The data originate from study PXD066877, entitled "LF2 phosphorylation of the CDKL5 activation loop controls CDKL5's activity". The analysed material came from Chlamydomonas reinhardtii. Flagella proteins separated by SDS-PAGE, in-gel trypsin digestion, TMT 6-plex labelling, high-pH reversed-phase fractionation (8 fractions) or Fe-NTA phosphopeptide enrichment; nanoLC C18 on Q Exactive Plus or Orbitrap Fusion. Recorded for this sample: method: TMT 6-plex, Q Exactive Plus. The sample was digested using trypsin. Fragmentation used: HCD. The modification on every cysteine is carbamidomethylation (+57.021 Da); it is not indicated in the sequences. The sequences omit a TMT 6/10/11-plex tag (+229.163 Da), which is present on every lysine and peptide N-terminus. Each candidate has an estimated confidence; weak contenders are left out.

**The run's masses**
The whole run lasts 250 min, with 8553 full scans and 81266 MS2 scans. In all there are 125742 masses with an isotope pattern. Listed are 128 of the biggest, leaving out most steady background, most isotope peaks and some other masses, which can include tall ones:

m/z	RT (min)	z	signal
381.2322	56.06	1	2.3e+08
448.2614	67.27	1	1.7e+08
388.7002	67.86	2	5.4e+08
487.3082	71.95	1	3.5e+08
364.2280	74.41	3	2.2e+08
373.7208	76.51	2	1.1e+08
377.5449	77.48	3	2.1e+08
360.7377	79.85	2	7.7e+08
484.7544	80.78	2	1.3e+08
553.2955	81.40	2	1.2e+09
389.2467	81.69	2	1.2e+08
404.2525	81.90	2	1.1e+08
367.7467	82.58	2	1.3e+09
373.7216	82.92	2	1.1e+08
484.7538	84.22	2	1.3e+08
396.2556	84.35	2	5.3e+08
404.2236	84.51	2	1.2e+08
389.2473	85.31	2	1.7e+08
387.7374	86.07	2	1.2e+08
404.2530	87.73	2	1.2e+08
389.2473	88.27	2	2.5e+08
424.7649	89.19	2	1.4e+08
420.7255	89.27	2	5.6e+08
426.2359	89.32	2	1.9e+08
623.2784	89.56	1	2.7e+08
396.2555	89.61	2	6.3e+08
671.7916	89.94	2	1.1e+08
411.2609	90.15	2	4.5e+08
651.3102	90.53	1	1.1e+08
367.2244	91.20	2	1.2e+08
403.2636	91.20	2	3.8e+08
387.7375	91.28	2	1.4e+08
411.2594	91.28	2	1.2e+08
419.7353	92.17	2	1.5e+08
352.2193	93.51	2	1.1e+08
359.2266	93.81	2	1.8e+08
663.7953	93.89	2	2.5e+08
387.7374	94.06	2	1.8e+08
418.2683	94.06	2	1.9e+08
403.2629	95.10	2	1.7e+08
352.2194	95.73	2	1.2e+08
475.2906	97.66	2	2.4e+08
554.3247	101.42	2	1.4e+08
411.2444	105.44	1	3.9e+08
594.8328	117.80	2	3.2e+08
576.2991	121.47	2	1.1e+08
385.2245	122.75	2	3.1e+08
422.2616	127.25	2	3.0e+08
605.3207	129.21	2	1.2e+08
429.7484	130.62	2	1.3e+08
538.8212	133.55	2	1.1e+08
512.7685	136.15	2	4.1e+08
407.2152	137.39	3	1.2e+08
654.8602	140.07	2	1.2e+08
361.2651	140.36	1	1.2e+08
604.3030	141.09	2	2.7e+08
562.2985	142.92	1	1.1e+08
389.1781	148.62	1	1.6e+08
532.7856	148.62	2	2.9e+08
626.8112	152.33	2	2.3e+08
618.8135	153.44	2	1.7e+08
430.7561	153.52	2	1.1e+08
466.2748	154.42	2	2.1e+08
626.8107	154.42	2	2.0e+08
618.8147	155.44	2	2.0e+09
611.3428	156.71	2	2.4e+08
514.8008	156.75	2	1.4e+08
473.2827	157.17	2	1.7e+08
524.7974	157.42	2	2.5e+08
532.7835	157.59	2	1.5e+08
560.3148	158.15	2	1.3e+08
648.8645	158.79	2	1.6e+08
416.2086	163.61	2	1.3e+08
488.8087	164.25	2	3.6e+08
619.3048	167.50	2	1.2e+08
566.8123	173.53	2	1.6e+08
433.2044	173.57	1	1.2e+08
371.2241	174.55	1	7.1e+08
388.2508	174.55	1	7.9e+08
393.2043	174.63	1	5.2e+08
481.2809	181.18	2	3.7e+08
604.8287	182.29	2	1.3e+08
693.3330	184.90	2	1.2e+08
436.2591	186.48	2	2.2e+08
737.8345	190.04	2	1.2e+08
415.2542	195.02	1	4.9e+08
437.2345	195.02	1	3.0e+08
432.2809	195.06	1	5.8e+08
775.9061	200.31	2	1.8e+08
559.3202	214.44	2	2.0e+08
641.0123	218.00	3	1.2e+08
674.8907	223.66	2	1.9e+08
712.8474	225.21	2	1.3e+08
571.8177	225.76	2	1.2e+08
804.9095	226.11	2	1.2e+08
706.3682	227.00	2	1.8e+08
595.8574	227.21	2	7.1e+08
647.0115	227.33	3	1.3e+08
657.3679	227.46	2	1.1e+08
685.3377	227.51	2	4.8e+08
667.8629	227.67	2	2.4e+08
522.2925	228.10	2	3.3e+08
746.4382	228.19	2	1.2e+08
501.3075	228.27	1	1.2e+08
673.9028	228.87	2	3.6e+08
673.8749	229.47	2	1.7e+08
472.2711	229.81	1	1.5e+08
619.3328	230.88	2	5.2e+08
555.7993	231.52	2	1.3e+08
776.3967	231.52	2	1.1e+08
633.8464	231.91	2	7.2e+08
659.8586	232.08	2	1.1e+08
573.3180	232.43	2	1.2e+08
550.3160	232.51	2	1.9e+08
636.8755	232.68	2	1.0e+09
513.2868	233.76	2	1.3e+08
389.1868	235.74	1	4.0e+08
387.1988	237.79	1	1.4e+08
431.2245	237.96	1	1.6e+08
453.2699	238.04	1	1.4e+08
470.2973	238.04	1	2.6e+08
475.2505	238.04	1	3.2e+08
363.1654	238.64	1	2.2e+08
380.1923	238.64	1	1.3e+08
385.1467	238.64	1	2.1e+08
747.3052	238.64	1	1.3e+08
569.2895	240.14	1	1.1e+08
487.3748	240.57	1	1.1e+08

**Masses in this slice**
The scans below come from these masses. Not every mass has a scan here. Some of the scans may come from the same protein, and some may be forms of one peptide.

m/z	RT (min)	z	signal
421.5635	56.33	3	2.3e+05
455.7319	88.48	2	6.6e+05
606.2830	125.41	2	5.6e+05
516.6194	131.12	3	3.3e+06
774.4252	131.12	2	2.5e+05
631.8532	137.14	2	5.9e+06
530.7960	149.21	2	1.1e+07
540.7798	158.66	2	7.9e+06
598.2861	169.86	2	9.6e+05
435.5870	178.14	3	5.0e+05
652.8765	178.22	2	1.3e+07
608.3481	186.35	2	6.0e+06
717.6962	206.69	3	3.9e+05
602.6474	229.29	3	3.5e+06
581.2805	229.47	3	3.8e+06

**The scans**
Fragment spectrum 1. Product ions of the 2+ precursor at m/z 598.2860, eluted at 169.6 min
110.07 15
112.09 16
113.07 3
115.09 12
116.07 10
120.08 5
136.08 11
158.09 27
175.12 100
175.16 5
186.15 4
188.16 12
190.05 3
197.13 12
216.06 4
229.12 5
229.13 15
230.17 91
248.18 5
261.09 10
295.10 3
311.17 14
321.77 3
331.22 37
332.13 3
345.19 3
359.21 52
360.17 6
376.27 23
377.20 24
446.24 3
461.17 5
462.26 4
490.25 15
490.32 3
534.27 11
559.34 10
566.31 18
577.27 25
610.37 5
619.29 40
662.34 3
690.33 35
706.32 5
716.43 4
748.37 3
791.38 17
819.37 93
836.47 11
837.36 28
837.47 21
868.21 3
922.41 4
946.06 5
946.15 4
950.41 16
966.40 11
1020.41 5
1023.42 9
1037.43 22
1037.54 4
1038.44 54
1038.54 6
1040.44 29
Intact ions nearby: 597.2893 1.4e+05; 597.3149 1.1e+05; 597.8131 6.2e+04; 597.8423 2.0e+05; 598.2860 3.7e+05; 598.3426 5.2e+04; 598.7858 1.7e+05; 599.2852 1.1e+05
Rank 1: EMEAEMAR
Assignment confidence: firm
Annotated peaks:
- y1 +R, 175.12
- y3 +MA, 377.20
- y5 +AE, 577.27
- y6 +E, 706.32
- y7 +M, 837.36
- b1 +E, 359.21
- b2 +M, 490.25
- b3 +E, 619.29
- b4 +A, 690.33
- b5 +E, 819.37
- b6 +M, 950.41
- y1-NH3, 158.09
- y2-NH3, 229.13
- y3-NH3, 360.17
- a1, 331.22
- a2, 462.26
- a4, 662.34
- a5, 791.38
- a6, 922.41
- int(ME), 261.09
- int(MEA), 332.13
- int(MEAE), 461.17
- imm. R-NH3, 112.09
- cleaved tag, 230.17

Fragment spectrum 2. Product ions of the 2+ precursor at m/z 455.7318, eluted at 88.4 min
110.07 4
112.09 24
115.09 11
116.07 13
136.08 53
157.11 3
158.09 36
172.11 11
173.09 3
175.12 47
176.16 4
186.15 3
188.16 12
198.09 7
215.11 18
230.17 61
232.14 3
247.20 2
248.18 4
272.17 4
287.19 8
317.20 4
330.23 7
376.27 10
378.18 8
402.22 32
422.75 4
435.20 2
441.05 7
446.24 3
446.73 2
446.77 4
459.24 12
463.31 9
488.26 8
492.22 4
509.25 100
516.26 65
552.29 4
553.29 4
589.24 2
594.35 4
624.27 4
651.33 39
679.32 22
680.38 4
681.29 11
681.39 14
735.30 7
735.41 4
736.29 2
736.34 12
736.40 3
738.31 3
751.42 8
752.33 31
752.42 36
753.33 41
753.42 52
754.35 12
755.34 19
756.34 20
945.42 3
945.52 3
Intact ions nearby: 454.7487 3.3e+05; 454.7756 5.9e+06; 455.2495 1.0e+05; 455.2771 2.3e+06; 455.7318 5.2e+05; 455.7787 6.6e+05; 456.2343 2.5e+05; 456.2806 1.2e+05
Rank 1: GDGGYGR
Assignment confidence: good
Annotated peaks:
- y1 +R, 175.12
- y2 +G, 232.14
- y5 +GGY, 509.25
- y6 +D, 624.27
- b1 +G, 287.19
- b2 +D, 402.22
- b3 +G, 459.24
- b4 +G, 516.26
- b5 +Y, 679.32
- b6 +G, 736.34
- y1-H2O, 157.11
- y1-NH3, 158.09
- y2-NH3, 215.11
- y3-NH3, 378.18
- y4-NH3, 435.20
- y5-NH3, 492.22
- a4, 488.26
- a5, 651.33
- prec-H2O^2, 446.73
- imm. R-NH3, 112.09
- imm. Y, 136.08
- cleaved tag, 230.17

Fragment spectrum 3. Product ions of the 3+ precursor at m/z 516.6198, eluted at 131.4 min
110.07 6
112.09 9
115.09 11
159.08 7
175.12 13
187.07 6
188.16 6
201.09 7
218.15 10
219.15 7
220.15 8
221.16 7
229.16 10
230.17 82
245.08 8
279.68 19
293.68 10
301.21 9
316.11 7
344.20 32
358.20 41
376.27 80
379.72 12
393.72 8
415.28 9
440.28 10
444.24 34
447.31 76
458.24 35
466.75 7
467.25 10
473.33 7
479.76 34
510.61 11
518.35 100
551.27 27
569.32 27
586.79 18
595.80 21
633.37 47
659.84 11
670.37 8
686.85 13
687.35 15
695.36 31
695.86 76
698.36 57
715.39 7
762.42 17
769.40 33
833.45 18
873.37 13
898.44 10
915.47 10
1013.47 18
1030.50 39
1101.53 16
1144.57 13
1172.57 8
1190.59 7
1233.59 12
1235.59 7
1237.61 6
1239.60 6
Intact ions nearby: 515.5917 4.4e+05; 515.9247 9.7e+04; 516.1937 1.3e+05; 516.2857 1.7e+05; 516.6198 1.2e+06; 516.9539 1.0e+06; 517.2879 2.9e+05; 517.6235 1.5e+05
Rank 1: AREEAEDAAK
Assignment confidence: firm
Annotated peaks:
- y1 +K, 376.27
- y2 +A, 447.31
- y3 +A, 518.35
- y4 +D, 633.37
- y5 +E, 762.42
- y6 +A, 833.45
- b1 +A, 301.21
- b2^2 +R, 229.16
- b3^2 +E, 293.68
- b4 +E, 715.39
- b4^2, 358.20
- b5^2 +A, 393.72
- b6 +E, 915.47
- b6^2, 458.24
- b7 +D, 1030.50
- b8 +A, 1101.53
- b8^2, 551.27
- b9 +A, 1172.57
- b9^2, 586.79
- b2-NH3, 440.28
- b2-H2O^2, 220.15
- b3-NH3, 569.32
- b4-NH3, 698.36
- b5-NH3, 769.40
- b6-NH3, 898.44
- b7-NH3, 1013.47
- a9, 1144.57
- prec-H2O^3, 510.61
- int(DA-CO), 159.08
- int(DA), 187.07
- int(EA), 201.09
- int(ED), 245.08
- int(AED), 316.11
- imm. R-NH3, 112.09
- cleaved tag, 230.17

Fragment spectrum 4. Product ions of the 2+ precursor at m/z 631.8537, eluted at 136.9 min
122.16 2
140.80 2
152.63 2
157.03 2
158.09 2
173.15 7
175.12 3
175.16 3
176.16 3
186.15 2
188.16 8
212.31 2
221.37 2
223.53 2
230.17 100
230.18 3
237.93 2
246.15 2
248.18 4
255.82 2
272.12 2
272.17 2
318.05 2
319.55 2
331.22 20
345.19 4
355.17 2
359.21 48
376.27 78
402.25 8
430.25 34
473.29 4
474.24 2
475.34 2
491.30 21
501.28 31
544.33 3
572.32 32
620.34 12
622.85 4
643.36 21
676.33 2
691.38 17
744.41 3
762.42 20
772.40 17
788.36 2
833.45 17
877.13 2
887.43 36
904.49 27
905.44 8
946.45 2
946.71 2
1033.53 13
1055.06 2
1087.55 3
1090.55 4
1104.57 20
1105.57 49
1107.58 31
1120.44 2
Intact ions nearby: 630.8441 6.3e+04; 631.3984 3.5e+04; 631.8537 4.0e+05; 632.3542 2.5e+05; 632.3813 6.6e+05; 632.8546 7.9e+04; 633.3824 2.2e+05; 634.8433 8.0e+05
Rank 1: EAAAAEDK
Assignment confidence: firm
Annotated peaks:
- y1 +K, 376.27
- y2 +D, 491.30
- y3 +E, 620.34
- y4 +A, 691.38
- y5 +A, 762.42
- y6 +A, 833.45
- y7 +A, 904.49
- b1 +E, 359.21
- b2 +A, 430.25
- b3 +A, 501.28
- b4 +A, 572.32
- b5 +A, 643.36
- b6 +E, 772.40
- b7 +D, 887.43
- y5-H2O, 744.41
- a1, 331.22
- a2, 402.25
- a3, 473.29
- a4, 544.33
- prec-H2O^2, 622.85
- int(AAE), 272.12
- cleaved tag, 230.17

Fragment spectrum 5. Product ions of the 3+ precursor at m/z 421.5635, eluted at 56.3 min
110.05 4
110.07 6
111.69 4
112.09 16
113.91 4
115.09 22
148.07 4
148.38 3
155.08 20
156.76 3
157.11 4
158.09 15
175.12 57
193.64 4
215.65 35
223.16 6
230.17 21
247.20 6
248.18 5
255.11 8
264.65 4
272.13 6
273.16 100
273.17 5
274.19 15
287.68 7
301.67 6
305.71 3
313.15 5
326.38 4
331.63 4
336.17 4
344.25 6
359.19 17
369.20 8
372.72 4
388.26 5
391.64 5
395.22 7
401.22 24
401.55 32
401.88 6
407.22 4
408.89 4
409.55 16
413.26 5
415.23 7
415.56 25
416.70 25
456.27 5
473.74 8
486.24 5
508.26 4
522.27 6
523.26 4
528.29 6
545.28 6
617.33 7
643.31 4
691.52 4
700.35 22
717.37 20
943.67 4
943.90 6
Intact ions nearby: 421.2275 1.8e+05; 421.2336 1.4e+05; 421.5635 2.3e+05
Rank 1: RSEDDRVR via the M+1 peak
Assignment confidence: good
Annotated peaks:
- y1 +R, 175.12
- y2 +V, 274.19
- y3^2 +R, 215.65
- y4^2 +D, 273.16
- b1^2 +R, 193.64
- b3^2 +SE, 301.67
- b4 +D, 717.37
- b4^2, 359.19
- b5^2 +D, 416.70
- y1-H2O, 157.11
- y1-NH3, 158.09
- y3-NH3, 413.26
- y4-NH3, 528.29
- y4-NH3^2, 264.65
- y5-NH3, 643.31
- b2-NH3, 456.27
- b4-NH3, 700.35
- b6-NH3^2, 486.24
- prec-H2O^3, 415.23
- prec-NH3^3, 415.56
- int(DR), 272.13
- imm. R-NH3, 112.09
- cleaved tag, 230.17

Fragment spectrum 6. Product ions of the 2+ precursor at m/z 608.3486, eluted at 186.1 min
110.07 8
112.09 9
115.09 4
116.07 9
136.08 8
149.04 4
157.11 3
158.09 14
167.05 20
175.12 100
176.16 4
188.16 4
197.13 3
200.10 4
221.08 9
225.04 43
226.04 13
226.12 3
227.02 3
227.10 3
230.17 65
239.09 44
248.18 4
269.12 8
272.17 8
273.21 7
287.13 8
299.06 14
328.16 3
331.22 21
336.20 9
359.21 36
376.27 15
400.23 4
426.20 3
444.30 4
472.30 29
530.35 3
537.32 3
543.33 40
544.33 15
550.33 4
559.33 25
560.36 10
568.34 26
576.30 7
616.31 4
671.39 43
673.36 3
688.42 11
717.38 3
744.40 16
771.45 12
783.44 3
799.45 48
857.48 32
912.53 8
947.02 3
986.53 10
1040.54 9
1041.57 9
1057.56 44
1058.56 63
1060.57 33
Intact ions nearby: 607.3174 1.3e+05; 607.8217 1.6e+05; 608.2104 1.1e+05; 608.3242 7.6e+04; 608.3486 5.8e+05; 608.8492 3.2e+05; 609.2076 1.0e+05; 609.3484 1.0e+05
Rank 1: ELAQQIER
Assignment confidence: firm
Annotated peaks:
- y1 +R, 175.12
- y5, 673.36
- y6 +A, 744.40
- y7 +L, 857.48
- b1 +E, 359.21
- b2 +L, 472.30
- b3 +A, 543.33
- b4 +Q, 671.39
- b5 +Q, 799.45
- b6 +I, 912.53
- b7 +E, 1041.57
- y1-H2O, 157.11
- y1-NH3, 158.09
- y2-NH3, 287.13
- a1, 331.22
- a2, 444.30
- a5, 771.45
- int(AQ), 200.10
- int(AQQ), 328.16
- imm. R-NH3, 112.09
- cleaved tag, 230.17

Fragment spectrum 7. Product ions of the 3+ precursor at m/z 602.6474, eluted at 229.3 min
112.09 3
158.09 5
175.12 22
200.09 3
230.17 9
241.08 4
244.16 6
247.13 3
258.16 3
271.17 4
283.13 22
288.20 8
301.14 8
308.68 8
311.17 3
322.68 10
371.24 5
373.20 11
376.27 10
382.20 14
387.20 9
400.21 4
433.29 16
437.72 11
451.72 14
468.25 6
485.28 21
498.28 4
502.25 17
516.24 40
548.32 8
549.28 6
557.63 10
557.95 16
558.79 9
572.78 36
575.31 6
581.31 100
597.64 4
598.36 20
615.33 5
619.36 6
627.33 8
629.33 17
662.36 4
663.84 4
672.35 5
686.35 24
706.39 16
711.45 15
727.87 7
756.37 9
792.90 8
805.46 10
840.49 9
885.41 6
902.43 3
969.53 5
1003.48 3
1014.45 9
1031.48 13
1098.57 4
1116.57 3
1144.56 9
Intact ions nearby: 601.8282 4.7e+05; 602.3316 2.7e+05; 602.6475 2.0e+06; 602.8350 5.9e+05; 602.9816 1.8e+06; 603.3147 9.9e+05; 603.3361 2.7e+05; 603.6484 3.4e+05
Rank 1: REEEEELINM[+15.9949]LR
Assignment confidence: firm
Annotated peaks:
- y1 +R, 175.12
- y2 +L, 288.20
- y4 +NM[+15.9949], 549.28
- y5 +I, 662.36
- b2^2 +RE, 258.16
- b3^2 +E, 322.68
- b4^2 +E, 387.20
- b5 +E, 902.43
- b5^2, 451.72
- b6 +E, 1031.48
- b6^2, 516.24
- b7 +L, 1144.56
- b7^2, 572.78
- b8^2 +I, 629.33
- b9^2 +N, 686.35
- y1-NH3, 158.09
- y2-NH3, 271.17
- y3-CH4SO, 371.24
- y4-CH4SO, 485.28
- y5-CH4SO, 598.36
- y6-CH4SO, 711.45
- y7-CH4SO, 840.49
- y8-CH4SO, 969.53
- y9-CH4SO, 1098.57
- b2-NH3, 498.28
- b3-NH3, 627.33
- b4-NH3, 756.37
- b5-NH3, 885.41
- b6-NH3, 1014.45
- a6, 1003.48
- a7, 1116.57
- prec-CH4SO^3, 581.31
- imm. R-NH3, 112.09
- cleaved tag, 230.17

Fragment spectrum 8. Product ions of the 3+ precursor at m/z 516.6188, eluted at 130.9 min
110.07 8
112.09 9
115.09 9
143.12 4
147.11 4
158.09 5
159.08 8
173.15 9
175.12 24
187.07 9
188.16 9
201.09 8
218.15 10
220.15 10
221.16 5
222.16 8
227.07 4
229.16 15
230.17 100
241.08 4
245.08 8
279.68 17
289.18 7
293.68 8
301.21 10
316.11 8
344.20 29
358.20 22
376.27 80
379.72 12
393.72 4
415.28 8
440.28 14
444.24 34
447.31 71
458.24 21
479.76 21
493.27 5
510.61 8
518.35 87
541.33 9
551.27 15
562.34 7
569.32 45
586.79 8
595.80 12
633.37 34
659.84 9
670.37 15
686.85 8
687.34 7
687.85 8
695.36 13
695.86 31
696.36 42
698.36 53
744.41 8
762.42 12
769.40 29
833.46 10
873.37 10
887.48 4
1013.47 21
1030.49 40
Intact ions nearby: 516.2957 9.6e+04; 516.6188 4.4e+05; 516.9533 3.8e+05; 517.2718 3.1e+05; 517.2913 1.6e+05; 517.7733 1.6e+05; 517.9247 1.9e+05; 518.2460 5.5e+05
Same precursor as scan 3. Recurring here: scan 3's b8^2, b9^2, y1, y2, y3, y4, y5 and y6.
Rank 1: AREEAEDAAK
Assignment confidence: firm
Annotated peaks:
- y1 +K, 376.27
- y2 +A, 447.31
- y3 +A, 518.35
- y4 +D, 633.37
- y5 +E, 762.42
- y6 +A, 833.46
- b1 +A, 301.21
- b2^2 +R, 229.16
- b3^2 +E, 293.68
- b4^2 +E, 358.20
- b5^2 +A, 393.72
- b6^2 +E, 458.24
- b7 +D, 1030.49
- b8^2 +A, 551.27
- b9^2 +A, 586.79
- y5-H2O, 744.41
- b2-NH3, 440.28
- b2-H2O^2, 220.15
- b3-NH3, 569.32
- b4-NH3, 698.36
- b5-NH3, 769.40
- b7-NH3, 1013.47
- prec-H2O^3, 510.61
- int(DA-CO), 159.08
- int(DA), 187.07
- int(EA), 201.09
- int(ED-H2O), 227.07
- int(ED), 245.08
- int(AED), 316.11
- imm. R-NH3, 112.09
- cleaved tag, 230.17

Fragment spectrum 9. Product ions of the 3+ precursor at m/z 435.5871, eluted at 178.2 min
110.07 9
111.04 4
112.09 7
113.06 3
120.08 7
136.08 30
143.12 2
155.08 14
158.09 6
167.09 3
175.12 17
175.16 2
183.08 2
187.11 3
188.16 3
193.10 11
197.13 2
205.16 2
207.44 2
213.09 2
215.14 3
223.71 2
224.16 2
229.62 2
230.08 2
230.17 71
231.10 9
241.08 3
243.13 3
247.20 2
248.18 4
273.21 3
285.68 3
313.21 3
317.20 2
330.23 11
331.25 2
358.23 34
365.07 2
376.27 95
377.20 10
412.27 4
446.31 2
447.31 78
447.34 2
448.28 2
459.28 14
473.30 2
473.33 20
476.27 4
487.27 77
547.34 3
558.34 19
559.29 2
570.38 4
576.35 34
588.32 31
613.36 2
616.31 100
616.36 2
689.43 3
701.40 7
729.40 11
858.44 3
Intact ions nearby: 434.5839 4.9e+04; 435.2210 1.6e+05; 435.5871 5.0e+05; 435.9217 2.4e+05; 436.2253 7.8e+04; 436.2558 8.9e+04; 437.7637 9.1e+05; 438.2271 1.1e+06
Rank 1: QEELEAK
Assignment confidence: firm
Annotated peaks:
- y1 +K, 376.27
- y2 +A, 447.31
- y2^2, 224.16
- y3 +E, 576.35
- y4 +L, 689.43
- b1 +Q, 358.23
- b2 +E, 487.27
- b3 +E, 616.31
- b4 +L, 729.40
- b5 +E, 858.44
- y3-H2O, 558.34
- a1, 330.23
- a2, 459.28
- a3, 588.32
- a4, 701.40
- int(EL-CO), 215.14
- int(EL), 243.13
- cleaved tag, 230.17

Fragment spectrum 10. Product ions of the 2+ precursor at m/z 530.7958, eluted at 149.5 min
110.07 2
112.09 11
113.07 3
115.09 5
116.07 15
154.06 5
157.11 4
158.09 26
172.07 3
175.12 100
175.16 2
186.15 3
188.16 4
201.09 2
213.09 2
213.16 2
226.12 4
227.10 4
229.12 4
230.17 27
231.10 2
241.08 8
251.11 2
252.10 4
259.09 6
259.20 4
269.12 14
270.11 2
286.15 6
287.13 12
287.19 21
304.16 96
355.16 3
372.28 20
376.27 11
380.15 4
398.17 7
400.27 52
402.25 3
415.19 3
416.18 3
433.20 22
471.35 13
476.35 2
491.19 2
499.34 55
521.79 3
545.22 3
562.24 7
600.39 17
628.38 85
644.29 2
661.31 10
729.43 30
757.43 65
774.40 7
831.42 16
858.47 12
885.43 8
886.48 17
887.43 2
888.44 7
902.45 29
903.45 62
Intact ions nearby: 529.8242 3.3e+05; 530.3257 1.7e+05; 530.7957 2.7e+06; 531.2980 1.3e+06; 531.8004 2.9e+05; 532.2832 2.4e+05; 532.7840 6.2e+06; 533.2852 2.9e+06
Rank 1: GLVEEER
Assignment confidence: firm
Annotated peaks:
- y1 +R, 175.12
- y2 +E, 304.16
- y3 +E, 433.20
- y4 +E, 562.24
- y5 +V, 661.31
- y6 +L, 774.40
- b1 +G, 287.19
- b2 +L, 400.27
- b3 +V, 499.34
- b4 +E, 628.38
- b5 +E, 757.43
- b6 +E, 886.48
- y1-H2O, 157.11
- y1-NH3, 158.09
- y2-H2O, 286.15
- y2-NH3, 287.13
- y3-H2O, 415.19
- y3-NH3, 416.18
- y4-NH3, 545.22
- y5-NH3, 644.29
- a1, 259.20
- a2, 372.28
- a3, 471.35
- a4, 600.39
- a5, 729.43
- a6, 858.47
- prec-H2O^2, 521.79
- int(LV), 213.16
- int(VE), 229.12
- int(EE-CO), 231.10
- int(EE-H2O), 241.08
- int(EE), 259.09
- imm. R-NH3, 112.09
- cleaved tag, 230.17

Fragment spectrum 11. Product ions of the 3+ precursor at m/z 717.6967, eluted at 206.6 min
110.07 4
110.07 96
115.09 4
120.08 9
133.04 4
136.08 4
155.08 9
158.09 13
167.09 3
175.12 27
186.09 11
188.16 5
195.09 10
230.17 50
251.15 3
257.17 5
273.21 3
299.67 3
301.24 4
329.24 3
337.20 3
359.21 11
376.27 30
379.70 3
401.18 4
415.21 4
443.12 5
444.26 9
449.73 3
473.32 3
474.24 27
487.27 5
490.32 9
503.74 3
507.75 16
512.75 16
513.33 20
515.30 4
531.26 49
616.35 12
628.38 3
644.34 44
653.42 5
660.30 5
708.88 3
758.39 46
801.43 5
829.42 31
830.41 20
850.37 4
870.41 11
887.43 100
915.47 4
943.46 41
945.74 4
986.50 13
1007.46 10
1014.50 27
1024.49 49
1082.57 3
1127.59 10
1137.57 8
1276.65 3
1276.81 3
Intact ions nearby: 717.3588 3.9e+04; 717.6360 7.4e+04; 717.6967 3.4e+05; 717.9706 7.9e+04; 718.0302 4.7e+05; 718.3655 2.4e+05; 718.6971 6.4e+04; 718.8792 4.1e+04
Rank 1: EDGINANALHGGLNQNER
Assignment confidence: firm
Annotated peaks:
- y1 +R, 175.12
- y5, 660.30
- y7 +GL, 830.41
- y8 +G, 887.43
- y9 +H, 1024.49
- y9^2, 512.75
- y10 +L, 1137.57
- b1 +E, 359.21
- b2 +D, 474.24
- b3 +G, 531.26
- b4 +I, 644.34
- b5 +N, 758.39
- b6 +A, 829.42
- b7 +N, 943.46
- b8 +A, 1014.50
- b9 +L, 1127.59
- y1-NH3, 158.09
- y3-NH3, 401.18
- y8-NH3, 870.41
- y9-NH3, 1007.46
- y9-H2O^2, 503.74
- a4, 616.35
- a6, 801.43
- a7, 915.47
- a8, 986.50
- int(HG-CO), 167.09
- int(NA), 186.09
- int(HG), 195.09
- int(LH), 251.15
- imm. H, 110.07
- cleaved tag, 230.17

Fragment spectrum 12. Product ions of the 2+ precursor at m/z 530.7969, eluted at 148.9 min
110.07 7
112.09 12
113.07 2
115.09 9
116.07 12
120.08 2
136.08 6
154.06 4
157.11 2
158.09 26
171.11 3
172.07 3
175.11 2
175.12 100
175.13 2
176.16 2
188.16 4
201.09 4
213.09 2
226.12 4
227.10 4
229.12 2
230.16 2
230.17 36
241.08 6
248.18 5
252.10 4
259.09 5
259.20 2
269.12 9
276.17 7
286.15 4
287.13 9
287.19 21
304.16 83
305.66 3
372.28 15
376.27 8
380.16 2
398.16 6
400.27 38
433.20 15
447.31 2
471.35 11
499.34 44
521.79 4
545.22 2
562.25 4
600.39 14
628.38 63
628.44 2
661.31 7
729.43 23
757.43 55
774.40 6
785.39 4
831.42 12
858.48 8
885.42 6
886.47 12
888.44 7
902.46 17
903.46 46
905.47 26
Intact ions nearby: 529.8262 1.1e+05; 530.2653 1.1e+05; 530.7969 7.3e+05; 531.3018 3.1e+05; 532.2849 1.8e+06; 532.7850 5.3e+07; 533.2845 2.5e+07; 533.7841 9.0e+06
The same precursor as scan 10. Shared peaks include scan 10's b5, b6, y1, y2, y3, y4, y5 and y6.
Rank 1: GLVEEER
Assignment confidence: firm
Annotated peaks:
- y1 +R, 175.12
- y2 +E, 304.16
- y3 +E, 433.20
- y4 +E, 562.25
- y5 +V, 661.31
- y6 +L, 774.40
- b1 +G, 287.19
- b2 +L, 400.27
- b3 +V, 499.34
- b4 +E, 628.38
- b5 +E, 757.43
- b6 +E, 886.47
- y1-H2O, 157.11
- y1-NH3, 158.09
- y2-H2O, 286.15
- y2-NH3, 287.13
- y4-NH3, 545.22
- a1, 259.20
- a2, 372.28
- a3, 471.35
- a4, 600.39
- a5, 729.43
- a6, 858.48
- prec-H2O^2, 521.79
- int(VE), 229.12
- int(EE-H2O), 241.08
- int(EE), 259.09
- imm. R-NH3, 112.09
- cleaved tag, 230.17

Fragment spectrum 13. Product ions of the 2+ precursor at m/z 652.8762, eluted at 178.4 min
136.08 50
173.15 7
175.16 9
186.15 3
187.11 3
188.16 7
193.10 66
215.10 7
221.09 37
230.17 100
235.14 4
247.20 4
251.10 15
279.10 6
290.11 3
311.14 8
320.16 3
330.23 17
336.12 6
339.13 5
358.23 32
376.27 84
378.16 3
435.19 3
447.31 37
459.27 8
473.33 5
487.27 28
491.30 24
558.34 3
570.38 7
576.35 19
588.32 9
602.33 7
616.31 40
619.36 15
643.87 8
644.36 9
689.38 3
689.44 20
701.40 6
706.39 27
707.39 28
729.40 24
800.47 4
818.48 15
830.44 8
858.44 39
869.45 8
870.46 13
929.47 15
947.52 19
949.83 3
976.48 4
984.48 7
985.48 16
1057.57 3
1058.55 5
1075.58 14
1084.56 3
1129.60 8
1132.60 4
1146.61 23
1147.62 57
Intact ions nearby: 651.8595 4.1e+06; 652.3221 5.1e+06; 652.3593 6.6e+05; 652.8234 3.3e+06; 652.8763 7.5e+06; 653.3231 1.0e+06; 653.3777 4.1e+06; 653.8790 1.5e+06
The same neutral mass as scan 9, at another charge and at about the same time. Recurring here: that scan's b2, b3, b4, b5, y1, y2, y3 and y4.
Rank 1: QEELEAK
Assignment confidence: firm
Annotated peaks:
- y1 +K, 376.27
- y2 +A, 447.31
- y3 +E, 576.35
- y4 +L, 689.44
- y5 +E, 818.48
- y6 +E, 947.52
- b1 +Q, 358.23
- b2 +E, 487.27
- b3 +E, 616.31
- b4 +L, 729.40
- b5 +E, 858.44
- b6 +A, 929.47
- y3-H2O, 558.34
- y5-H2O, 800.47
- a1, 330.23
- a2, 459.27
- a3, 588.32
- a4, 701.40
- a5, 830.44
- prec-H2O^2, 643.87
- prec-NH3^2, 644.36
- cleaved tag, 230.17

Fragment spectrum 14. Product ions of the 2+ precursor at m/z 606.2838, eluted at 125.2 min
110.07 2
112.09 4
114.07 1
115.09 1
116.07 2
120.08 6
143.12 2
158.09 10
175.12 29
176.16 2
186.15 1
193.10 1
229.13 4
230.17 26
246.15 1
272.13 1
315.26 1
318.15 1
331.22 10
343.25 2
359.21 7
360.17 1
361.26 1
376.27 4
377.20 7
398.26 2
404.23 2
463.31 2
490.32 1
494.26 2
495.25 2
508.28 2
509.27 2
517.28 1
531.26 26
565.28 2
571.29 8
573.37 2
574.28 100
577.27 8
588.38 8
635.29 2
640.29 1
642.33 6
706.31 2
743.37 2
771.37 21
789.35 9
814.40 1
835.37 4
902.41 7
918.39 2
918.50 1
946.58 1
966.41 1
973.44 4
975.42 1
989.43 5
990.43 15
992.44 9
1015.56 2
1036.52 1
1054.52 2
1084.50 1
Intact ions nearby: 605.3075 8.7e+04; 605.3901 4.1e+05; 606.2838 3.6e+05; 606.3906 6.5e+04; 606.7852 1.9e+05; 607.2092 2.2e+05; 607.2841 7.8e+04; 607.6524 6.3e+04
Relative to scan 1, this peptide measures about 16.00 Da heavier. Recurring here: that scan's b1, y1, y3 and y5. Moved by the same mass: scan 1's b3 to 635.29, b5 to 835.37, b6 to 966.41.
Rank 1: EM[+15.9949]EAEMAR
Assignment confidence: firm
Annotated peaks:
- y1 +R, 175.12
- y2 +A, 246.15
- y3 +M, 377.20
- y5 +AE, 577.27
- b1 +E, 359.21
- b3 +M[+15.9949]E, 635.29
- b5 +AE, 835.37
- b6 +M, 966.41
- y1-NH3, 158.09
- y2-NH3, 229.13
- y3-NH3, 360.17
- y7-CH4SO, 789.35
- b3-CH4SO, 571.29
- b4-CH4SO, 642.33
- b5-CH4SO, 771.37
- b6-CH4SO, 902.41
- b7-CH4SO, 973.44
- a1, 331.22
- prec-CH4SO^2, 574.28
- imm. R-NH3, 112.09
- cleaved tag, 230.17

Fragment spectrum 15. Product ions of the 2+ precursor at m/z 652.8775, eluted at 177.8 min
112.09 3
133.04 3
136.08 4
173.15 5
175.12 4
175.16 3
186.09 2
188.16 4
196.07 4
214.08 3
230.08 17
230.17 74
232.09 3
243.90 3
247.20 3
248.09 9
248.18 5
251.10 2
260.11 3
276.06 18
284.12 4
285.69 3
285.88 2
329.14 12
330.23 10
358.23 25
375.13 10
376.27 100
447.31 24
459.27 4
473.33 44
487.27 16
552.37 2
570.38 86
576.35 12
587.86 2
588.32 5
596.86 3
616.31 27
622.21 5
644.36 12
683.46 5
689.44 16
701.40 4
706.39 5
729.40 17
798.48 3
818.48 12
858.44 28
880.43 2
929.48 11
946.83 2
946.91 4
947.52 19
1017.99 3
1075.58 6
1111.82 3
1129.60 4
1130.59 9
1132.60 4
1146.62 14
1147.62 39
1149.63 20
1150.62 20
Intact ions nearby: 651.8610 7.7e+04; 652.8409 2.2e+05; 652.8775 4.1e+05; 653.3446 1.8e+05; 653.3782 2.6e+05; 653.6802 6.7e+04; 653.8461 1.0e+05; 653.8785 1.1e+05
Same neutral mass as scan 9, at another charge and at about the same time. Recurring here: that scan's b2, b3, b4, b5, y1, y2, y3 and y4.
Rank 1: QEELEAK
Assignment confidence: firm
Annotated peaks:
- y1 +K, 376.27
- y2 +A, 447.31
- y3 +E, 576.35
- y4 +L, 689.44
- y5 +E, 818.48
- y6 +E, 947.52
- b1 +Q, 358.23
- b2 +E, 487.27
- b3 +E, 616.31
- b4 +L, 729.40
- b5 +E, 858.44
- b6 +A, 929.48
- a1, 330.23
- a2, 459.27
- a3, 588.32
- a4, 701.40
- prec-NH3^2, 644.36
- cleaved tag, 230.17

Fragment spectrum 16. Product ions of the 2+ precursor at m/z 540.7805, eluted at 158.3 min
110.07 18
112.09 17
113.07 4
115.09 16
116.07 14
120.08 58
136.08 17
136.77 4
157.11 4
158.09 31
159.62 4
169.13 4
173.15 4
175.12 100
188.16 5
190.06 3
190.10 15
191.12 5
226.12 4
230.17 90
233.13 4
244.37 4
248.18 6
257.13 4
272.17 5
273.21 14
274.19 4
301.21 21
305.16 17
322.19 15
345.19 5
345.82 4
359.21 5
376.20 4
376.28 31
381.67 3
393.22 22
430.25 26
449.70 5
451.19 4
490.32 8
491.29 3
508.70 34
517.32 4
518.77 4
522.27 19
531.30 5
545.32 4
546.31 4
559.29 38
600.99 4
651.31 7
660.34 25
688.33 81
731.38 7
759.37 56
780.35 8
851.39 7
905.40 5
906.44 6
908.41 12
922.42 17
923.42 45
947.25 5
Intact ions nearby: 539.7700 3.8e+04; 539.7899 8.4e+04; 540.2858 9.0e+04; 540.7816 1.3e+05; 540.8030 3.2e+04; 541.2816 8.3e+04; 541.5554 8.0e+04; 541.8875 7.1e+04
Rank 1: AEEEAFR
Assignment confidence: firm
Annotated peaks:
- y1 +R, 175.12
- y2 +F, 322.19
- y3 +A, 393.22
- y4 +E, 522.27
- y5 +E, 651.31
- y6 +E, 780.35
- b1 +A, 301.21
- b2 +E, 430.25
- b3 +E, 559.29
- b4 +E, 688.33
- b5 +A, 759.37
- b6 +F, 906.44
- y1-H2O, 157.11
- y1-NH3, 158.09
- y2-NH3, 305.16
- y3-NH3, 376.20
- y6-H2O^2, 381.67
- a1, 273.21
- a3, 531.30
- a4, 660.34
- a5, 731.38
- imm. R-NH3, 112.09
- imm. F, 120.08
- cleaved tag, 230.17

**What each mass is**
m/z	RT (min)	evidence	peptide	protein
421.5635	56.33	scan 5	RSEDDRVR via the M+1 peak	Meiosis-specific nuclear structural protein 1 (A0A2K3CRG7)
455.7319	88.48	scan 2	GDGGYGR	RNA helicase (A0A2K3DW82)
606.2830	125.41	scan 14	EM[+15.9949]EAEMAR	Meiosis-specific nuclear structural protein 1 (A0A2K3CRG7)
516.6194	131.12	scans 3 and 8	AREEAEDAAK	Meiosis-specific nuclear structural protein 1 (A0A2K3CRG7)
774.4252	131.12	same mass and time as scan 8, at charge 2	AREEAEDAAK	Meiosis-specific nuclear structural protein 1 (A0A2K3CRG7)
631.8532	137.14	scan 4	EAAAAEDK	Meiosis-specific nuclear structural protein 1 (A0A2K3CRG7)
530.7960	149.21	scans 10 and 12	GLVEEER	Meiosis-specific nuclear structural protein 1 (A0A2K3CRG7)
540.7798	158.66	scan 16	AEEEAFR	Meiosis-specific nuclear structural protein 1 (A0A2K3CRG7)
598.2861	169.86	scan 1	EMEAEMAR	Meiosis-specific nuclear structural protein 1 (A0A2K3CRG7)
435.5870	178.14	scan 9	QEELEAK	Meiosis-specific nuclear structural protein 1 (A0A2K3CRG7)
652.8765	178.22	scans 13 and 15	QEELEAK	Meiosis-specific nuclear structural protein 1 (A0A2K3CRG7)
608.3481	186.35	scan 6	ELAQQIER	RNA helicase (A0A2K3DW82)
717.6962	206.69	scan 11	EDGINANALHGGLNQNER	RNA helicase (A0A2K3DW82)
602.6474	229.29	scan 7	REEEEELINM[+15.9949]LR	Meiosis-specific nuclear structural protein 1 (A0A2K3CRG7)
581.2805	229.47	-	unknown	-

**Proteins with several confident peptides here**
- Scans 1, 3, 4, 5, 7, 8, 9, 10, 12, 13, 14, 15 and 16: 8 peptides of Meiosis-specific nuclear structural protein 1 (CHLRE_17g737100v5, A0A2K3CRG7). These scans cover residues 272-279, 316-342, 381-387 and 435-459 of its 505 residues.
- Scans 2, 6 and 11: 3 peptides of RNA helicase (CHLRE_03g158750v5, A0A2K3DW82). These scans cover residues 51-57, 205-212 and 397-414 of its 570 residues.